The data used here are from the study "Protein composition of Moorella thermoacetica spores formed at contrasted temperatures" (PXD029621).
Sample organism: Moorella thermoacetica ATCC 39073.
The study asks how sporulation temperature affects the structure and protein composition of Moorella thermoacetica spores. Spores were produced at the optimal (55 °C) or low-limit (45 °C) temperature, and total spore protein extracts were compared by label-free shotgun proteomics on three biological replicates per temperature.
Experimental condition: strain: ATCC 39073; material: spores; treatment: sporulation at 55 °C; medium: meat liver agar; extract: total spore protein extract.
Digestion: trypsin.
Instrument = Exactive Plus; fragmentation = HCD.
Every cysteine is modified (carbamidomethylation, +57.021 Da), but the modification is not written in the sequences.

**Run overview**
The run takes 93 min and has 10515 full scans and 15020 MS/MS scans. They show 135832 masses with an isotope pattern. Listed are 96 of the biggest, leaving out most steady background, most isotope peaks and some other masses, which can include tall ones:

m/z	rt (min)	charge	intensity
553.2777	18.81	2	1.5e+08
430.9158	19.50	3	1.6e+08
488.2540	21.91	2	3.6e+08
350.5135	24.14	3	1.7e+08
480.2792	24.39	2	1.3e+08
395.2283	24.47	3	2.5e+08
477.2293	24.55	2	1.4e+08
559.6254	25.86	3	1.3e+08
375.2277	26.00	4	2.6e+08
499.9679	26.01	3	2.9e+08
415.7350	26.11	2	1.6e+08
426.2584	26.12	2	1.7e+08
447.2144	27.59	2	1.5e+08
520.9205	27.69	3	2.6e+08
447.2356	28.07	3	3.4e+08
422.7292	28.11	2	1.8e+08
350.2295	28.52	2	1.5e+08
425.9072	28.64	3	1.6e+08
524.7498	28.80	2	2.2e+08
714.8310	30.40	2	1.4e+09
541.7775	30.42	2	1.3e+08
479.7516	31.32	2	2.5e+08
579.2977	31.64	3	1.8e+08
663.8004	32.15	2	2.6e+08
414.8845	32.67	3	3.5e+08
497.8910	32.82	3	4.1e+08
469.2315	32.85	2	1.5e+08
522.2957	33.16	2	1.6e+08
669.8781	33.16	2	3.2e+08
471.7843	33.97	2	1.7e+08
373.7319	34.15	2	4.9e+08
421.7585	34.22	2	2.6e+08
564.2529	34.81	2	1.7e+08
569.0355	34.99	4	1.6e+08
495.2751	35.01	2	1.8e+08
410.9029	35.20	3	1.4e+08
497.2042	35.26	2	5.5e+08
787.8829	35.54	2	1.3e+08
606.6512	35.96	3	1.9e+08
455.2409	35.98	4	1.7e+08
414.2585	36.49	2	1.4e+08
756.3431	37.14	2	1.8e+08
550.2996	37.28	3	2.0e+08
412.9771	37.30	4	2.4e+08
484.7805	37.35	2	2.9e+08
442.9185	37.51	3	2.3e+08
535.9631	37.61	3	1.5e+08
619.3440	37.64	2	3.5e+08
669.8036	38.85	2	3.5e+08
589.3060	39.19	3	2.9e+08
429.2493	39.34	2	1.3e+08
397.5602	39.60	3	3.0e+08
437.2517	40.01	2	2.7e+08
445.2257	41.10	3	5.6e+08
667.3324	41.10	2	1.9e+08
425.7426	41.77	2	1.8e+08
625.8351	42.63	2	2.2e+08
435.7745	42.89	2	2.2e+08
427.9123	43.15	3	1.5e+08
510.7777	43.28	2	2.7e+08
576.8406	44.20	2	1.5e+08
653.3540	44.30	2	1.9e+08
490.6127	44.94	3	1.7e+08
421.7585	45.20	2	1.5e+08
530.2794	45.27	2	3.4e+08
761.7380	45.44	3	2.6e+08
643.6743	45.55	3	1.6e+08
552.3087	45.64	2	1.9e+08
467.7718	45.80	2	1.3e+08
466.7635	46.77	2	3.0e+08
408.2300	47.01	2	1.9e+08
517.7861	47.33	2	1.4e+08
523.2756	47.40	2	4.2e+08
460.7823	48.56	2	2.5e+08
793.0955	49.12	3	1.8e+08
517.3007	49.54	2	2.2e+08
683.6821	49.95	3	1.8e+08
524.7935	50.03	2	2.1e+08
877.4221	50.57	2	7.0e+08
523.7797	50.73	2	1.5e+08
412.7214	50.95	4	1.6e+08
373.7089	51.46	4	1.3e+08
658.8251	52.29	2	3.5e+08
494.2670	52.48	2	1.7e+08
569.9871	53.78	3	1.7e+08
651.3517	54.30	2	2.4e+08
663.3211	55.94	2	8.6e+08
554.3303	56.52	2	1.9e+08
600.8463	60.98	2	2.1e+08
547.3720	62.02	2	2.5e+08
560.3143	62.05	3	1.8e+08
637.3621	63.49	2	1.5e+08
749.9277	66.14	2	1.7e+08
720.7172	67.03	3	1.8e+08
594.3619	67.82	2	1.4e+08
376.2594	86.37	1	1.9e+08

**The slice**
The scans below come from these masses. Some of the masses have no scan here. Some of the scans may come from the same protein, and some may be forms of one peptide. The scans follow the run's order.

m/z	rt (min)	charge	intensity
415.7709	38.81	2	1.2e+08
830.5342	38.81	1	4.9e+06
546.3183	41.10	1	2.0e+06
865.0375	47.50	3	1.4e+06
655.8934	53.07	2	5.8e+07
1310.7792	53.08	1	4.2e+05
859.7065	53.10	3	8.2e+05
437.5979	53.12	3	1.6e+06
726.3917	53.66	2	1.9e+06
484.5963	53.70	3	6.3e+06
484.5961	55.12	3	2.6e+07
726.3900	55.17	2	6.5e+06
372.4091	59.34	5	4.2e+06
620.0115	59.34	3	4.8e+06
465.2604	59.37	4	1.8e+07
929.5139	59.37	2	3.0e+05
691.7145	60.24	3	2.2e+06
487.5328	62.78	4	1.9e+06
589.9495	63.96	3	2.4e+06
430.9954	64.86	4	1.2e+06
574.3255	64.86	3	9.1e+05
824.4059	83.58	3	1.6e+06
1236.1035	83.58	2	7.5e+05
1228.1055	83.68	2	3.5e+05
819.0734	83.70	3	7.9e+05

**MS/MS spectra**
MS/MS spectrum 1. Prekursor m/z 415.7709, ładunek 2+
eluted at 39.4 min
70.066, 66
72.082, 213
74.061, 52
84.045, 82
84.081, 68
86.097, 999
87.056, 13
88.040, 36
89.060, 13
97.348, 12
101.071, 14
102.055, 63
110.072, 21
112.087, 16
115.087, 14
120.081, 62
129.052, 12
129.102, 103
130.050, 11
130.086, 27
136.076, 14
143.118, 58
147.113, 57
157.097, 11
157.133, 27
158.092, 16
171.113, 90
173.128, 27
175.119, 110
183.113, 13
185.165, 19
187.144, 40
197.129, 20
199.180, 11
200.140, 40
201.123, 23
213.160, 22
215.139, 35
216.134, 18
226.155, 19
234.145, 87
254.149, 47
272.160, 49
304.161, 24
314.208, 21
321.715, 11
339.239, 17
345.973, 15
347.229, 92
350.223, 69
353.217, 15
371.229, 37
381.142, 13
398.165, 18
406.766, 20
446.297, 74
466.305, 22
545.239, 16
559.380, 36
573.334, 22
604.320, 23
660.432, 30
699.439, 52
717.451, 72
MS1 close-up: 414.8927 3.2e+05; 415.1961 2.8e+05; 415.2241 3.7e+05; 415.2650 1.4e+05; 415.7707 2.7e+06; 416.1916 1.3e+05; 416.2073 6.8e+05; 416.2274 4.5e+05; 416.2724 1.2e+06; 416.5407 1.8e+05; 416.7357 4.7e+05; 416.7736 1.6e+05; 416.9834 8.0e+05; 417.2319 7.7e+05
Top hit: LGTLVLSK - confident, 99%
From: Global transcriptional regulator CodY (codY, Q2RJP4)
Ion assignments: 147.113: y1, 234.145: y2, 347.229: y3, 446.297: y4, 559.380: y5, 660.432: y6, 717.451: y7, 171.113: b2, 272.160: b3, 129.102: y1-H2O, 130.086: y1-NH3, 216.134: y2-H2O, 215.139: y4-NH3++, 321.715: y6-H2O++, 699.439: y7-H2O, 350.223: y7-H2O++, 254.149: b3-H2O, 466.305: b5-H2O, 143.118: a2, 406.766: precursor-H2O++, 173.128: int LS-CO, 183.113: int LS-H2O, 185.165: int LV-CO, 201.123: int LS, 213.160: int LV, 314.208: int TLV, 371.229: int GTLV, 72.082: imm V, 74.061: imm T, 84.081: imm K-NH3, 86.097: imm L/I

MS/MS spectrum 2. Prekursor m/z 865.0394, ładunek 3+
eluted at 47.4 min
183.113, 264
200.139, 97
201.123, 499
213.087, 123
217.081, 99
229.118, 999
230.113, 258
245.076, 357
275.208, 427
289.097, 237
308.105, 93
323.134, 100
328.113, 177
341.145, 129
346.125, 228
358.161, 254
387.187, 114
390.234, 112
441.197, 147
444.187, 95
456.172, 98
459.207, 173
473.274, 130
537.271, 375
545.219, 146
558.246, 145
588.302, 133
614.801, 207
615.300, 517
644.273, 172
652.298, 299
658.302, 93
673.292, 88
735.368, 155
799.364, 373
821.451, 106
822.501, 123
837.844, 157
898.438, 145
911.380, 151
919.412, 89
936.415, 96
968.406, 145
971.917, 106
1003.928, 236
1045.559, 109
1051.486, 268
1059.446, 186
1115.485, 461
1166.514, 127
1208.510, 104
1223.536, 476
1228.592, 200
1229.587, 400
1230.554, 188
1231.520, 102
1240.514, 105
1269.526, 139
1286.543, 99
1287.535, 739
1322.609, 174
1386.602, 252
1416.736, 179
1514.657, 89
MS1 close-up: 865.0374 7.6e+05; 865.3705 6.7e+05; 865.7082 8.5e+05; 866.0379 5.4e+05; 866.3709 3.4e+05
Top hit: IDETQANFCQVGN(deam)GCVFDM(ox)DKK - confident, 98%
From: Global transcriptional regulator CodY (codY, Q2RJP4)
Ion assignments: 275.208: y2, 390.234: y3, 537.271: y4, 652.298: y5, 799.364: y6, 898.438: y7, 1115.485: y9, 558.246: y9++, 1287.535: y11, 644.273: y11++, 1386.602: y12, 1514.657: y13, 837.844: y14++, 911.380: y15++, 968.406: y16++, 1003.928: y17++, 1240.514: y21++, 229.118: b2, 358.161: b3, 459.207: b4, 658.302: b6, 919.412: b8, 473.274: y4-CH4SO, 588.302: y5-CH4SO, 735.368: y6-CH4SO, 1051.486: y9-CH4SO, 1166.514: y10-CH4SO, 1223.536: y11-CH4SO, 1269.526: y11-H2O, 1322.609: y12-CH4SO, 971.917: y17-CH4SO++, 1059.446: y18-NH3++, 1208.510: y21-CH4SO++, 1231.520: y21-H2O++, 441.197: b4-H2O, 201.123: a2, 217.081: int DE-CO, 230.113: int TQ, 245.076: int DE, 289.097: int CQ, 308.105: int FC, 328.113: int DET-H2O, 346.125: int DET

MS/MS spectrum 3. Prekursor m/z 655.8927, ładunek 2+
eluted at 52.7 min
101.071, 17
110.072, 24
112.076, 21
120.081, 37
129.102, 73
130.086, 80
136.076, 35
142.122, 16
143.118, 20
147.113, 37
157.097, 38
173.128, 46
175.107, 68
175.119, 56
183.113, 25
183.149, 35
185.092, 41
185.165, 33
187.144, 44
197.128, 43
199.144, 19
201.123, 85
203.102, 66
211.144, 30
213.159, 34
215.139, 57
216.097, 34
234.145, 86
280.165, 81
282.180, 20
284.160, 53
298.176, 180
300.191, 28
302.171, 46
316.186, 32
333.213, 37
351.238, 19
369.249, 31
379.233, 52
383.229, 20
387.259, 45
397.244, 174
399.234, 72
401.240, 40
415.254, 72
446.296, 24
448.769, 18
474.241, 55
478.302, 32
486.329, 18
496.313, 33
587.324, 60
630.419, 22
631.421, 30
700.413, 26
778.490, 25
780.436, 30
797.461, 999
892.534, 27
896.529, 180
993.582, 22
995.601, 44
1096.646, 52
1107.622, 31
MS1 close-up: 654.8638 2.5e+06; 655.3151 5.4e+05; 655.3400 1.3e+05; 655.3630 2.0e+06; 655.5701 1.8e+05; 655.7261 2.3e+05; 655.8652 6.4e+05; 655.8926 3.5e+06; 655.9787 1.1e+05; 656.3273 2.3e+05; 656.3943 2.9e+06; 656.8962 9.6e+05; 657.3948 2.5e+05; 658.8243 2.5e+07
Top hit: LTTVVPIIGGGQR - confident, 99%
From: Global transcriptional regulator CodY (codY, Q2RJP4)
Ion assignments: 175.119: y1, 474.241: y5, 587.324: y6, 700.413: y7, 797.461: y8, 399.234: y8++, 896.529: y9, 448.769: y9++, 995.601: y10, 1096.646: y11, 215.139: b2, 316.186: b3, 415.254: b4, 780.436: y8-NH3, 197.128: b2-H2O, 298.176: b3-H2O, 397.244: b4-H2O, 496.313: b5-H2O, 187.144: a2, 387.259: a4, 173.128: int TV-CO, 175.107: int TT-CO, 183.113: int TV-H2O, 183.149: int PI-CO, 185.092: int TT-H2O, 199.144: int VV, 201.123: int TV, 203.102: int TT, 211.144: int PI, 282.180: int TVV-H2O, 284.160: int TTV-H2O, 300.191: int TVV, 302.171: int TTV, 401.240: int TTVV, 101.071: imm Q

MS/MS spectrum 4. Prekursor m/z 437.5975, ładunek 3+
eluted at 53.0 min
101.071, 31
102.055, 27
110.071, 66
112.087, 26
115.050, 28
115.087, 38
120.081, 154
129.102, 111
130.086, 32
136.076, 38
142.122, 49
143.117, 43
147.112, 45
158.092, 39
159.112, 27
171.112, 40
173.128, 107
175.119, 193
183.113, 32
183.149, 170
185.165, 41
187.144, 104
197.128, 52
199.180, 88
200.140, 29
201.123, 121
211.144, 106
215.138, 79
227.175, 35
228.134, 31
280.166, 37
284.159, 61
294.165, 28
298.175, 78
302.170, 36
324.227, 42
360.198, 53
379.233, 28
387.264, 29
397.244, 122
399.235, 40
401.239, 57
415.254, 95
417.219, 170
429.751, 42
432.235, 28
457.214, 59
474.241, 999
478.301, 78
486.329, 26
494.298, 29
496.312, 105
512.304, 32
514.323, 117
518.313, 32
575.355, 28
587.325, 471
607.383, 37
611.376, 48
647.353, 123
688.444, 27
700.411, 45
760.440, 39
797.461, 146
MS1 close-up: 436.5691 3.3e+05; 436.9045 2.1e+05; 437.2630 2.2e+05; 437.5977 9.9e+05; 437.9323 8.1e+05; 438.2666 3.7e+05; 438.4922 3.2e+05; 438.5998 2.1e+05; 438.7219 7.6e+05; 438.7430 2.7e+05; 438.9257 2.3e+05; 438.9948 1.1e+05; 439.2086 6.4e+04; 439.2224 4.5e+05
The same neutral mass as scan 3, in a different charge state and at about the same time. Shared peaks include that scan's b2, b4, y1, y5, y6, y7, y8 and y8++.
Top hit: LTTVVPIIGGGQR - confident, 99%
From: Global transcriptional regulator CodY (codY, Q2RJP4)
Ion assignments: 175.119: y1, 360.198: y3, 417.219: y4, 474.241: y5, 587.325: y6, 294.165: y6++, 700.411: y7, 797.461: y8, 399.235: y8++, 215.138: b2, 415.254: b4, 514.323: b5, 611.376: b6, 158.092: y1-NH3, 457.214: y5-NH3, 197.128: b2-H2O, 298.175: b3-H2O, 397.244: b4-H2O, 496.312: b5-H2O, 187.144: a2, 486.329: a5, 115.050: int GG, 143.117: int IG-CO, 171.112: int IG, 173.128: int TV-CO, 183.113: int TV-H2O, 183.149: int PI-CO, 199.180: int II-CO, 201.123: int TV, 211.144: int PI, 227.175: int II, 228.134: int IGG, 284.159: int TTV-H2O, 302.170: int TTV, 324.227: int PII, 401.239: int TTVV, 101.071: imm Q, 112.087: imm R-NH3

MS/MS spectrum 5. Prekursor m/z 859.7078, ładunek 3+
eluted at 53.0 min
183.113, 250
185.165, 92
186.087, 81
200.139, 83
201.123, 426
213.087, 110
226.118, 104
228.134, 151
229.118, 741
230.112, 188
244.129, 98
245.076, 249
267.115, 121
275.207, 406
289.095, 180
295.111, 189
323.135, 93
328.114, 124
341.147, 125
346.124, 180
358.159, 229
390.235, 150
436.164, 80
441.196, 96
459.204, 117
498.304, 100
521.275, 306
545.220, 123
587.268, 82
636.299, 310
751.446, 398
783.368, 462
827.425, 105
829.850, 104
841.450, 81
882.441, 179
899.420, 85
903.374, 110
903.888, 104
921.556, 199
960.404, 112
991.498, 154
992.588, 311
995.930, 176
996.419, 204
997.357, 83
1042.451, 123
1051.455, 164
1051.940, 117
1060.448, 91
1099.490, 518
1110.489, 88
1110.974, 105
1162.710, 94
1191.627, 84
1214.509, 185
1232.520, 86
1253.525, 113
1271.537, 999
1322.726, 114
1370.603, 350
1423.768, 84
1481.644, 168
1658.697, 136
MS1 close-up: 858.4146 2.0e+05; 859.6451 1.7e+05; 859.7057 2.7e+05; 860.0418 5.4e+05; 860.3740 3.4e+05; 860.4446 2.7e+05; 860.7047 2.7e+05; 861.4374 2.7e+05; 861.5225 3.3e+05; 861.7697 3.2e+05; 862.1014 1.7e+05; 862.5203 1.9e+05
Against scan 2, this peptide measures about 15.99 Da lighter. Recurring here: scan 2's b2, b3, b4, y2 and y3. Moved by the same mass: scan 2's y4 to 521.275, y5 to 636.299, y6 to 783.368, y7 to 882.441, y9 to 1099.490.
Top hit: IDETQANFCQVGN(deam)GCVFDMDKK - confident, 99%
From: Global transcriptional regulator CodY (codY, Q2RJP4)
Ion assignments: 275.207: y2, 390.235: y3, 521.275: y4, 636.299: y5, 783.368: y6, 882.441: y7, 1042.451: y8, 1099.490: y9, 1214.509: y10, 1271.537: y11, 1370.603: y12, 1658.697: y14, 829.850: y14++, 903.374: y15++, 960.404: y16++, 995.930: y17++, 1110.489: y19++, 1232.520: y21++, 229.118: b2, 358.159: b3, 459.204: b4, 587.268: b5, 1253.525: y11-H2O, 1481.644: y13-NH3, 1051.455: y18-NH3++, 441.196: b4-H2O, 201.123: a2, 186.087: int AN, 200.139: int QV-CO, 228.134: int QV, 230.112: int TQ, 244.129: int DK, 245.076: int DE, 289.095: int CQ, 328.114: int DET-H2O, 346.124: int DET, 436.164: int FCQ

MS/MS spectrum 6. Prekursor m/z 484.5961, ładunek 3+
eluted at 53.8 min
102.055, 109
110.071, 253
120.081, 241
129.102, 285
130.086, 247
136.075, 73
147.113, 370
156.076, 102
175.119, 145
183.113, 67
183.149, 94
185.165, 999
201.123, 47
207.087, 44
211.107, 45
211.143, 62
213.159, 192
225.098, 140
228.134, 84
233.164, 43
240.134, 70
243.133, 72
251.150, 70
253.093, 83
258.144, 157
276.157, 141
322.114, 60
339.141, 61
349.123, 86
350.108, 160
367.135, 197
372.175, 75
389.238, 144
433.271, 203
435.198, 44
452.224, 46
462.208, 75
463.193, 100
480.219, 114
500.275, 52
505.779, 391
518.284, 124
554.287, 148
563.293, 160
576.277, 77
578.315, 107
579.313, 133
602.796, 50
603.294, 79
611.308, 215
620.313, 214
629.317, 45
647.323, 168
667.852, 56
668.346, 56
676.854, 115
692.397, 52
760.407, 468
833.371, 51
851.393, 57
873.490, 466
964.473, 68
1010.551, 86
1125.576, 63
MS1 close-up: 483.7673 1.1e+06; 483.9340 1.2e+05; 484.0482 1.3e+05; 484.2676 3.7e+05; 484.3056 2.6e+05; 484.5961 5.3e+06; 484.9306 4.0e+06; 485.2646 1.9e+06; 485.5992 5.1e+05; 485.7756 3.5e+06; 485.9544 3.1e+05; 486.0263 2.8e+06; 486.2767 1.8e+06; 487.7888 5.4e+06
Top hit: VLNDHLLEELEK - confident, 99%
From: Global transcriptional regulator CodY (codY, Q2RJP4)
Ion assignments: 147.113: y1, 276.157: y2, 389.238: y3, 518.284: y4, 647.323: y5, 760.407: y6, 873.490: y7, 1010.551: y8, 505.779: y8++, 1125.576: y9, 563.293: y9++, 620.313: y10++, 676.854: y11++, 213.159: b2, 129.102: y1-H2O, 130.086: y1-NH3, 258.144: y2-H2O, 500.275: y4-H2O, 629.317: y5-H2O, 554.287: y9-H2O++, 611.308: y10-H2O++, 667.852: y11-H2O++, 668.346: y11-NH3++, 185.165: a2, 225.098: int DH-CO, 228.134: int LN, 243.133: int LE, 251.150: int HL, 253.093: int DH, 367.135: int NDH, 372.175: int LEE, 480.219: int LNDH, 102.055: imm E, 110.071: imm H

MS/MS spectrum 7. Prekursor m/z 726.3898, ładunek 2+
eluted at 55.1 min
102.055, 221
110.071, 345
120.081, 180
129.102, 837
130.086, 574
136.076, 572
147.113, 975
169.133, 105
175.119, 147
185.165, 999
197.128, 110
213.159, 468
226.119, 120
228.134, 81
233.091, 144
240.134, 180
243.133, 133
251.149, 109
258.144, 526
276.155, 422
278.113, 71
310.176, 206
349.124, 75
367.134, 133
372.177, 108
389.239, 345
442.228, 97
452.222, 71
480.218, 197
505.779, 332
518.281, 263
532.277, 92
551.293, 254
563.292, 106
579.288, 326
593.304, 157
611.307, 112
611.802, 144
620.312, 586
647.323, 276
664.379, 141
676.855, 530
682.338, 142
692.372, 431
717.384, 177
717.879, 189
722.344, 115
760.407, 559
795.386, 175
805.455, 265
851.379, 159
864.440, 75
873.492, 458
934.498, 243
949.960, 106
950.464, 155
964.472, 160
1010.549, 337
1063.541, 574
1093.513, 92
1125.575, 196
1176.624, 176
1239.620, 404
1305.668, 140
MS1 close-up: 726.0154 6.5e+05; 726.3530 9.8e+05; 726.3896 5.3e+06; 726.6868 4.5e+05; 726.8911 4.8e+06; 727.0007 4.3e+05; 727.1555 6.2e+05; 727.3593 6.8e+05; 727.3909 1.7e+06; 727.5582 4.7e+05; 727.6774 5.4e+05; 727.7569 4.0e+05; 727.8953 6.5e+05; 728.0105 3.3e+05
The same neutral mass as scan 6, in a different charge state. Recurring here: scan 6's y6, y7, y8, y8++, y9, y9++, y10++ and y11++.
Top hit: VLNDHLLEELEK - confident, 99%
From: Global transcriptional regulator CodY (codY, Q2RJP4)
Ion assignments: 147.113: y1, 276.155: y2, 389.239: y3, 518.281: y4, 647.323: y5, 760.407: y6, 873.492: y7, 1010.549: y8, 505.779: y8++, 1125.575: y9, 563.292: y9++, 1239.620: y10, 620.312: y10++, 676.855: y11++, 213.159: b2, 442.228: b4, 579.288: b5, 692.372: b6, 805.455: b7, 934.498: b8, 1063.541: b9, 532.277: b9++, 1176.624: b10, 1305.668: b11, 129.102: y1-H2O, 130.086: y1-NH3, 258.144: y2-H2O, 611.307: y10-H2O++, 611.802: y10-NH3++, 310.176: b3-NH3, 185.165: a2, 551.293: a5, 664.379: a6, 717.384: precursor-H2O++, 717.879: precursor-NH3++, 228.134: int LN, 243.133: int LE, 251.149: int HL, 367.134: int NDH, 372.177: int LEE, 480.218: int LNDH, 102.055: imm E, 110.071: imm H

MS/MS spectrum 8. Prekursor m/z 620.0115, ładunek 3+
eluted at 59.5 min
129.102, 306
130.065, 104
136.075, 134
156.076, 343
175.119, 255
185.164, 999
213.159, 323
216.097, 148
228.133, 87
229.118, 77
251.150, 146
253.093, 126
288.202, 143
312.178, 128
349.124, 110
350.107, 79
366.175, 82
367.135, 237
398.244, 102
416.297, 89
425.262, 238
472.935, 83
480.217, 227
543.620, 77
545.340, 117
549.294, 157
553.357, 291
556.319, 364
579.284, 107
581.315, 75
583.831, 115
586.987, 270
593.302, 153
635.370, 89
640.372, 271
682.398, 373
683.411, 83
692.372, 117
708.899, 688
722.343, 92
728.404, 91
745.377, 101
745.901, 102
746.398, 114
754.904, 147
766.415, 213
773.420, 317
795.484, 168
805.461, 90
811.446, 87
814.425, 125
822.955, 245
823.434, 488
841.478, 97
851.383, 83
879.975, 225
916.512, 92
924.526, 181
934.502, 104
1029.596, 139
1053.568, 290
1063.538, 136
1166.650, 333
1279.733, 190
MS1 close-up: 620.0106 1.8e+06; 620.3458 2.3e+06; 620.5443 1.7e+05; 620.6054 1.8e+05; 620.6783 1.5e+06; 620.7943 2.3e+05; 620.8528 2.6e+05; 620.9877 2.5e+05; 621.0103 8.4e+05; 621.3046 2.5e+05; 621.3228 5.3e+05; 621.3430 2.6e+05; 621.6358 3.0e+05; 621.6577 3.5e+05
Compared with scan 6, the neutral mass is about 406.25 Da heavier. The peaks in common include scan 6's b2. Moved by the same mass: that scan's y1 to 553.357 (y4 here), y2 to 682.398 (y5 here), y3 to 795.484 (y6 here), y4 to 924.526 (y7 here), y5 to 1053.568 (y8 here).
Top hit: VLNDHLLEELEKLRH - confident, 99%
From: Global transcriptional regulator CodY (codY, Q2RJP4)
Ion assignments: 156.076: y1, 312.178: y2, 425.262: y3, 553.357: y4, 682.398: y5, 795.484: y6, 398.244: y6++, 924.526: y7, 1053.568: y8, 1166.650: y9, 583.831: y9++, 1279.733: y10, 640.372: y10++, 708.899: y11++, 766.415: y12++, 823.434: y13++, 549.294: y13+++, 879.975: y14++, 586.987: y14+++, 213.159: b2, 579.284: b5, 692.372: b6, 805.461: b7, 934.502: b8, 1063.538: b9, 814.425: y13-H2O++, 185.164: a2, 228.133: int LN, 251.150: int HL, 253.093: int DH, 366.175: int DHL, 367.135: int NDH, 480.217: int LNDH

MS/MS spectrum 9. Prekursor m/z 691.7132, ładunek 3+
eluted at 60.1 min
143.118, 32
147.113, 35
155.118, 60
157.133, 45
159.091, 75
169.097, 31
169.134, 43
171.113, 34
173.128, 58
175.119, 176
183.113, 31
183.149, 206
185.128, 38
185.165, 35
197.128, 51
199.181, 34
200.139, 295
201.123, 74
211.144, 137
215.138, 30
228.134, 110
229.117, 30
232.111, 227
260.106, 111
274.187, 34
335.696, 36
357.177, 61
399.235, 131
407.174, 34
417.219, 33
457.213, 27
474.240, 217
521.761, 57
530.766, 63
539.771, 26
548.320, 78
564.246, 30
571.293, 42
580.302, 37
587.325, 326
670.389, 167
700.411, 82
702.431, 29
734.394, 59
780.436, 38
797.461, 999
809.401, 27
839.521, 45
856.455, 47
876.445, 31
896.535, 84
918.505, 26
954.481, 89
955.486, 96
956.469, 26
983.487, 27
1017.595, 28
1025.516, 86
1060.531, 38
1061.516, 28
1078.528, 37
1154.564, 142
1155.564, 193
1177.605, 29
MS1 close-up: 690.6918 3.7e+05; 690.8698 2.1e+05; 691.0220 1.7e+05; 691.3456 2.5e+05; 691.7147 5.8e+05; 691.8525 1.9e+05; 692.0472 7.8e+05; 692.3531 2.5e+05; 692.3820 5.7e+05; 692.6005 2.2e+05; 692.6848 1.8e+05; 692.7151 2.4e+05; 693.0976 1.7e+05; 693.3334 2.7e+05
Against scan 3, this peptide measures about 762.35 Da heavier. The peaks in common include scan 3's y1, y5, y6, y7, y8, y8++ and y9. Moved by the same mass: scan 3's b3 to 1078.528 (b9 here), b4 to 1177.605 (b10 here).
Top hit: CVFNNKLTTVVPIIGGGQR - confident, 99%
From: Global transcriptional regulator CodY (codY, Q2RJP4)
Ion assignments: 175.119: y1, 417.219: y4, 474.240: y5, 587.325: y6, 700.411: y7, 797.461: y8, 399.235: y8++, 896.535: y9, 260.106: b2, 407.174: b3, 876.445: b7, 1078.528: b9, 539.771: b9++, 1177.605: b10, 457.213: y5-NH3, 780.436: y8-NH3, 1060.531: b9-H2O, 1061.516: b9-NH3, 530.766: b9-H2O++, 580.302: b10-H2O++, 232.111: a2, 143.118: int IG-CO, 169.134: int VP-CO, 171.113: int IG, 173.128: int TV-CO, 183.113: int TV-H2O, 183.149: int PI-CO, 197.128: int VP, 201.123: int TV, 211.144: int PI, 215.138: int LT, 228.134: int IGG

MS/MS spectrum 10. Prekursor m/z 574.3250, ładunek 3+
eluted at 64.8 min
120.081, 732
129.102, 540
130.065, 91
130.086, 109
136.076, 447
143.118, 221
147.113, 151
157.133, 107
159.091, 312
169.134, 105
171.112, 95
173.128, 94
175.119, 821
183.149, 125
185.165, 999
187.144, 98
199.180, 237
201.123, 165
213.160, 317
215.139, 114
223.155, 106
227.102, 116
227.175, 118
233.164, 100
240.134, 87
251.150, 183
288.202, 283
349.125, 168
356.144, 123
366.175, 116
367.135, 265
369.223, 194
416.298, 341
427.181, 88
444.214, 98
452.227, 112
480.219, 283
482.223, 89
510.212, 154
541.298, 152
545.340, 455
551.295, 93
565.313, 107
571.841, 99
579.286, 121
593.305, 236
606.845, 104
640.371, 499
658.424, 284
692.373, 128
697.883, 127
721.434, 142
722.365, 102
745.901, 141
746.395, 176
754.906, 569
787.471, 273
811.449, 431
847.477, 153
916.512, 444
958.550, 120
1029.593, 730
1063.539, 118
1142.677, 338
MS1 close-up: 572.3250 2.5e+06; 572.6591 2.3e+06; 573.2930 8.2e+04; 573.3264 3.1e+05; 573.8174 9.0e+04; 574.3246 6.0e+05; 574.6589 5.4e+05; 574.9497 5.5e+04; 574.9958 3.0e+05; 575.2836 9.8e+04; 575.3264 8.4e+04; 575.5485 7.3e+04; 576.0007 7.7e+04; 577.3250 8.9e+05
Against scan 8, the neutral mass is about 137.06 Da lighter. The peaks in common include that scan's b2, b5, b6 and b9. Moved by the same mass: that scan's y2 to 175.119 (y1 here), y3 to 288.202 (y2 here), y4 to 416.298 (y3 here), y5 to 545.340 (y4 here), y6 to 658.424 (y5 here).
Top hit: VLNDHLLEELEKLR - confident, 99%
From: Global transcriptional regulator CodY (codY, Q2RJP4)
Ion assignments: 175.119: y1, 288.202: y2, 416.298: y3, 545.340: y4, 658.424: y5, 787.471: y6, 916.512: y7, 1029.593: y8, 1142.677: y9, 571.841: y9++, 640.371: y10++, 697.883: y11++, 754.906: y12++, 811.449: y13++, 541.298: y13+++, 213.160: b2, 579.286: b5, 692.373: b6, 1063.539: b9, 745.901: y12-H2O++, 746.395: y12-NH3++, 185.165: a2, 551.295: a5, 199.180: int LL-CO, 223.155: int HL-CO, 227.175: int LL, 251.150: int HL, 366.175: int DHL, 367.135: int NDH, 480.219: int LNDH

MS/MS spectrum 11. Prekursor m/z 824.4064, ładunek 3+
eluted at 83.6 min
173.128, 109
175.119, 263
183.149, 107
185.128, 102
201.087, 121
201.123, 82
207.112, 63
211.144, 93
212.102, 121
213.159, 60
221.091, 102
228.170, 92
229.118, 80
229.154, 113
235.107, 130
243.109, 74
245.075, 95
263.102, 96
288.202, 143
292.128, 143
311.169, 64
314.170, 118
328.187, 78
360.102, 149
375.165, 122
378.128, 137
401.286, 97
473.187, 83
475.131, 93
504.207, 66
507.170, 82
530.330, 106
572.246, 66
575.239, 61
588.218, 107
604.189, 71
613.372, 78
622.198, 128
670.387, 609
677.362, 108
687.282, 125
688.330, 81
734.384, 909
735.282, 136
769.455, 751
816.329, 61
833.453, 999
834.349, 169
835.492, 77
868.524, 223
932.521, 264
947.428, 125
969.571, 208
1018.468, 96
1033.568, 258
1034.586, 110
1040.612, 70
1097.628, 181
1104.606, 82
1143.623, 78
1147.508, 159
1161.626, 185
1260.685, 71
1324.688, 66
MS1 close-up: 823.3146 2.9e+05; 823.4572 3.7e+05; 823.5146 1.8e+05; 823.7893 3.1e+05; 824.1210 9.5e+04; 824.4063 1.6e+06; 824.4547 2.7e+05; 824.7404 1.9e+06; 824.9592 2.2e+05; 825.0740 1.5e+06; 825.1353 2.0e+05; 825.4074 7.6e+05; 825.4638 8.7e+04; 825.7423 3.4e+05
Top hit: FDDEDLVLAEYGATVVGM(ox)EILR - confident, 99%
From: Global transcriptional regulator CodY (codY, Q2RJP4)
Ion assignments: 175.119: y1, 288.202: y2, 401.286: y3, 530.330: y4, 677.362: y5, 734.384: y6, 833.453: y7, 932.521: y8, 1033.568: y9, 1104.606: y10, 1161.626: y11, 1324.688: y12, 263.102: b2, 378.128: b3, 507.170: b4, 622.198: b5, 735.282: b6, 834.349: b7, 947.428: b8, 1018.468: b9, 1147.508: b10, 670.387: y6-CH4SO, 769.455: y7-CH4SO, 868.524: y8-CH4SO, 969.571: y9-CH4SO, 1040.612: y10-CH4SO, 1097.628: y11-CH4SO, 1143.623: y11-H2O, 1260.685: y12-CH4SO, 604.189: b5-H2O, 235.107: a2, 173.128: int TV-CO, 185.128: int LA, 201.087: int AE, 201.123: int TV, 213.159: int LV, 221.091: int YG, 229.118: int DL, 245.075: int DE, 292.128: int YGA, 314.170: int LAE, 328.187: int DLV, 360.102: int DDE, 473.187: int DEDL, 475.131: int DDED

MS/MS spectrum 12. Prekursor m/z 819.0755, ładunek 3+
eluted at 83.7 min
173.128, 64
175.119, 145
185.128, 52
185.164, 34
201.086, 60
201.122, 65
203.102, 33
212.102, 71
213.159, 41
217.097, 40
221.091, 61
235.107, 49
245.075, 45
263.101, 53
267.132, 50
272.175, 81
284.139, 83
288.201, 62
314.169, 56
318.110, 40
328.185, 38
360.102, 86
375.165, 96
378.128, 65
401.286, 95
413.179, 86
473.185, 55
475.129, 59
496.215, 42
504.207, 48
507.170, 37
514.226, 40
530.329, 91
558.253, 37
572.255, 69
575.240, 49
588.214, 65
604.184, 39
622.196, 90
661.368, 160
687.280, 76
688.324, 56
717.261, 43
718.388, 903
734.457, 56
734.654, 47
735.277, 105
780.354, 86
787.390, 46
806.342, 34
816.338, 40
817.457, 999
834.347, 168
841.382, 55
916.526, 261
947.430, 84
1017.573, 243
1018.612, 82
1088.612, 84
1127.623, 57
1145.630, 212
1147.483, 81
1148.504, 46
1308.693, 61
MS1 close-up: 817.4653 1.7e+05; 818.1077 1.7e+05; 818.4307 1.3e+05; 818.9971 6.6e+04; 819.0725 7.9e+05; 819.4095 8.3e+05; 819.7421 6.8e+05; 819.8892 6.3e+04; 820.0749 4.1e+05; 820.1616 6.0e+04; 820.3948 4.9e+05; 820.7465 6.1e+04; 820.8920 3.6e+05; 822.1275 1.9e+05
Relative to scan 11, this peptide measures about 15.99 Da lighter. Recurring here: that scan's b5, b6, b7, b8, y1, y2, y3 and y4. Moved by the same mass: scan 11's y5 to 661.368, y6 to 718.388, y7 to 817.457, y8 to 916.526, y9 to 1017.573.
Top hit: FDDEDLVLAEYGATVVGMEILR - confident, 99%
From: Global transcriptional regulator CodY (codY, Q2RJP4)
Ion assignments: 175.119: y1, 288.201: y2, 401.286: y3, 530.329: y4, 661.368: y5, 718.388: y6, 817.457: y7, 916.526: y8, 1017.573: y9, 1088.612: y10, 1145.630: y11, 1308.693: y12, 263.101: b2, 378.128: b3, 507.170: b4, 622.196: b5, 735.277: b6, 834.347: b7, 947.430: b8, 1127.623: y11-H2O, 604.184: b5-H2O, 816.338: b7-H2O, 235.107: a2, 173.128: int TV-CO, 185.128: int LA, 185.164: int LV-CO, 201.086: int AE, 201.122: int TV, 213.159: int LV, 221.091: int YG, 245.075: int DE, 314.169: int LAE, 318.110: int GME, 328.185: int DLV, 360.102: int DDE, 473.185: int DEDL, 475.129: int DDED

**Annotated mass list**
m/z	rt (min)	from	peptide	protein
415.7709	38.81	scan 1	LGTLVLSK	codY
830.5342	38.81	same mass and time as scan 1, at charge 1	LGTLVLSK	codY
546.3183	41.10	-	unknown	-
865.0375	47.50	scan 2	IDETQANFCQVGN(deam)GCVFDM(ox)DKK	codY
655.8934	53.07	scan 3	LTTVVPIIGGGQR	codY
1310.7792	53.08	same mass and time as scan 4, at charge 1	LTTVVPIIGGGQR	codY
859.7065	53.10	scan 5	IDETQANFCQVGN(deam)GCVFDMDKK	codY
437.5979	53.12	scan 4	LTTVVPIIGGGQR	codY
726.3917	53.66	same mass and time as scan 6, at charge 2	VLNDHLLEELEK	codY
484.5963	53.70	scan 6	VLNDHLLEELEK	codY
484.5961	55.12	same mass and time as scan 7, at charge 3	VLNDHLLEELEK	codY
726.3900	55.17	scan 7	VLNDHLLEELEK	codY
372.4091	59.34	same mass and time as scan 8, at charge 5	VLNDHLLEELEKLRH	codY
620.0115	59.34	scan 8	VLNDHLLEELEKLRH	codY
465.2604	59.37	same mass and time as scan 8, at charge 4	VLNDHLLEELEKLRH	codY
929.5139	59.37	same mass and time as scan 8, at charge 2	VLNDHLLEELEKLRH	codY
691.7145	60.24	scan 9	CVFNNKLTTVVPIIGGGQR	codY
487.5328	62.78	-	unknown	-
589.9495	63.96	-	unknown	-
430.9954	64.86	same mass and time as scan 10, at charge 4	VLNDHLLEELEKLR	codY
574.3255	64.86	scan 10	VLNDHLLEELEKLR	codY
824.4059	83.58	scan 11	FDDEDLVLAEYGATVVGM(ox)EILR	codY
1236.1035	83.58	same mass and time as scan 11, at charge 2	FDDEDLVLAEYGATVVGM(ox)EILR	codY
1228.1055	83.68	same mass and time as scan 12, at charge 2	FDDEDLVLAEYGATVVGMEILR	codY
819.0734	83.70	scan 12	FDDEDLVLAEYGATVVGMEILR	codY

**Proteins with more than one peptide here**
- Scans 1, 2, 3, 4, 5, 6, 7, 8, 9, 10, 11 and 12: 8 peptides of Global transcriptional regulator CodY (codY, Q2RJP4). These scans cover residues 86-134, 139-160 and 248-262 of its 262 residues.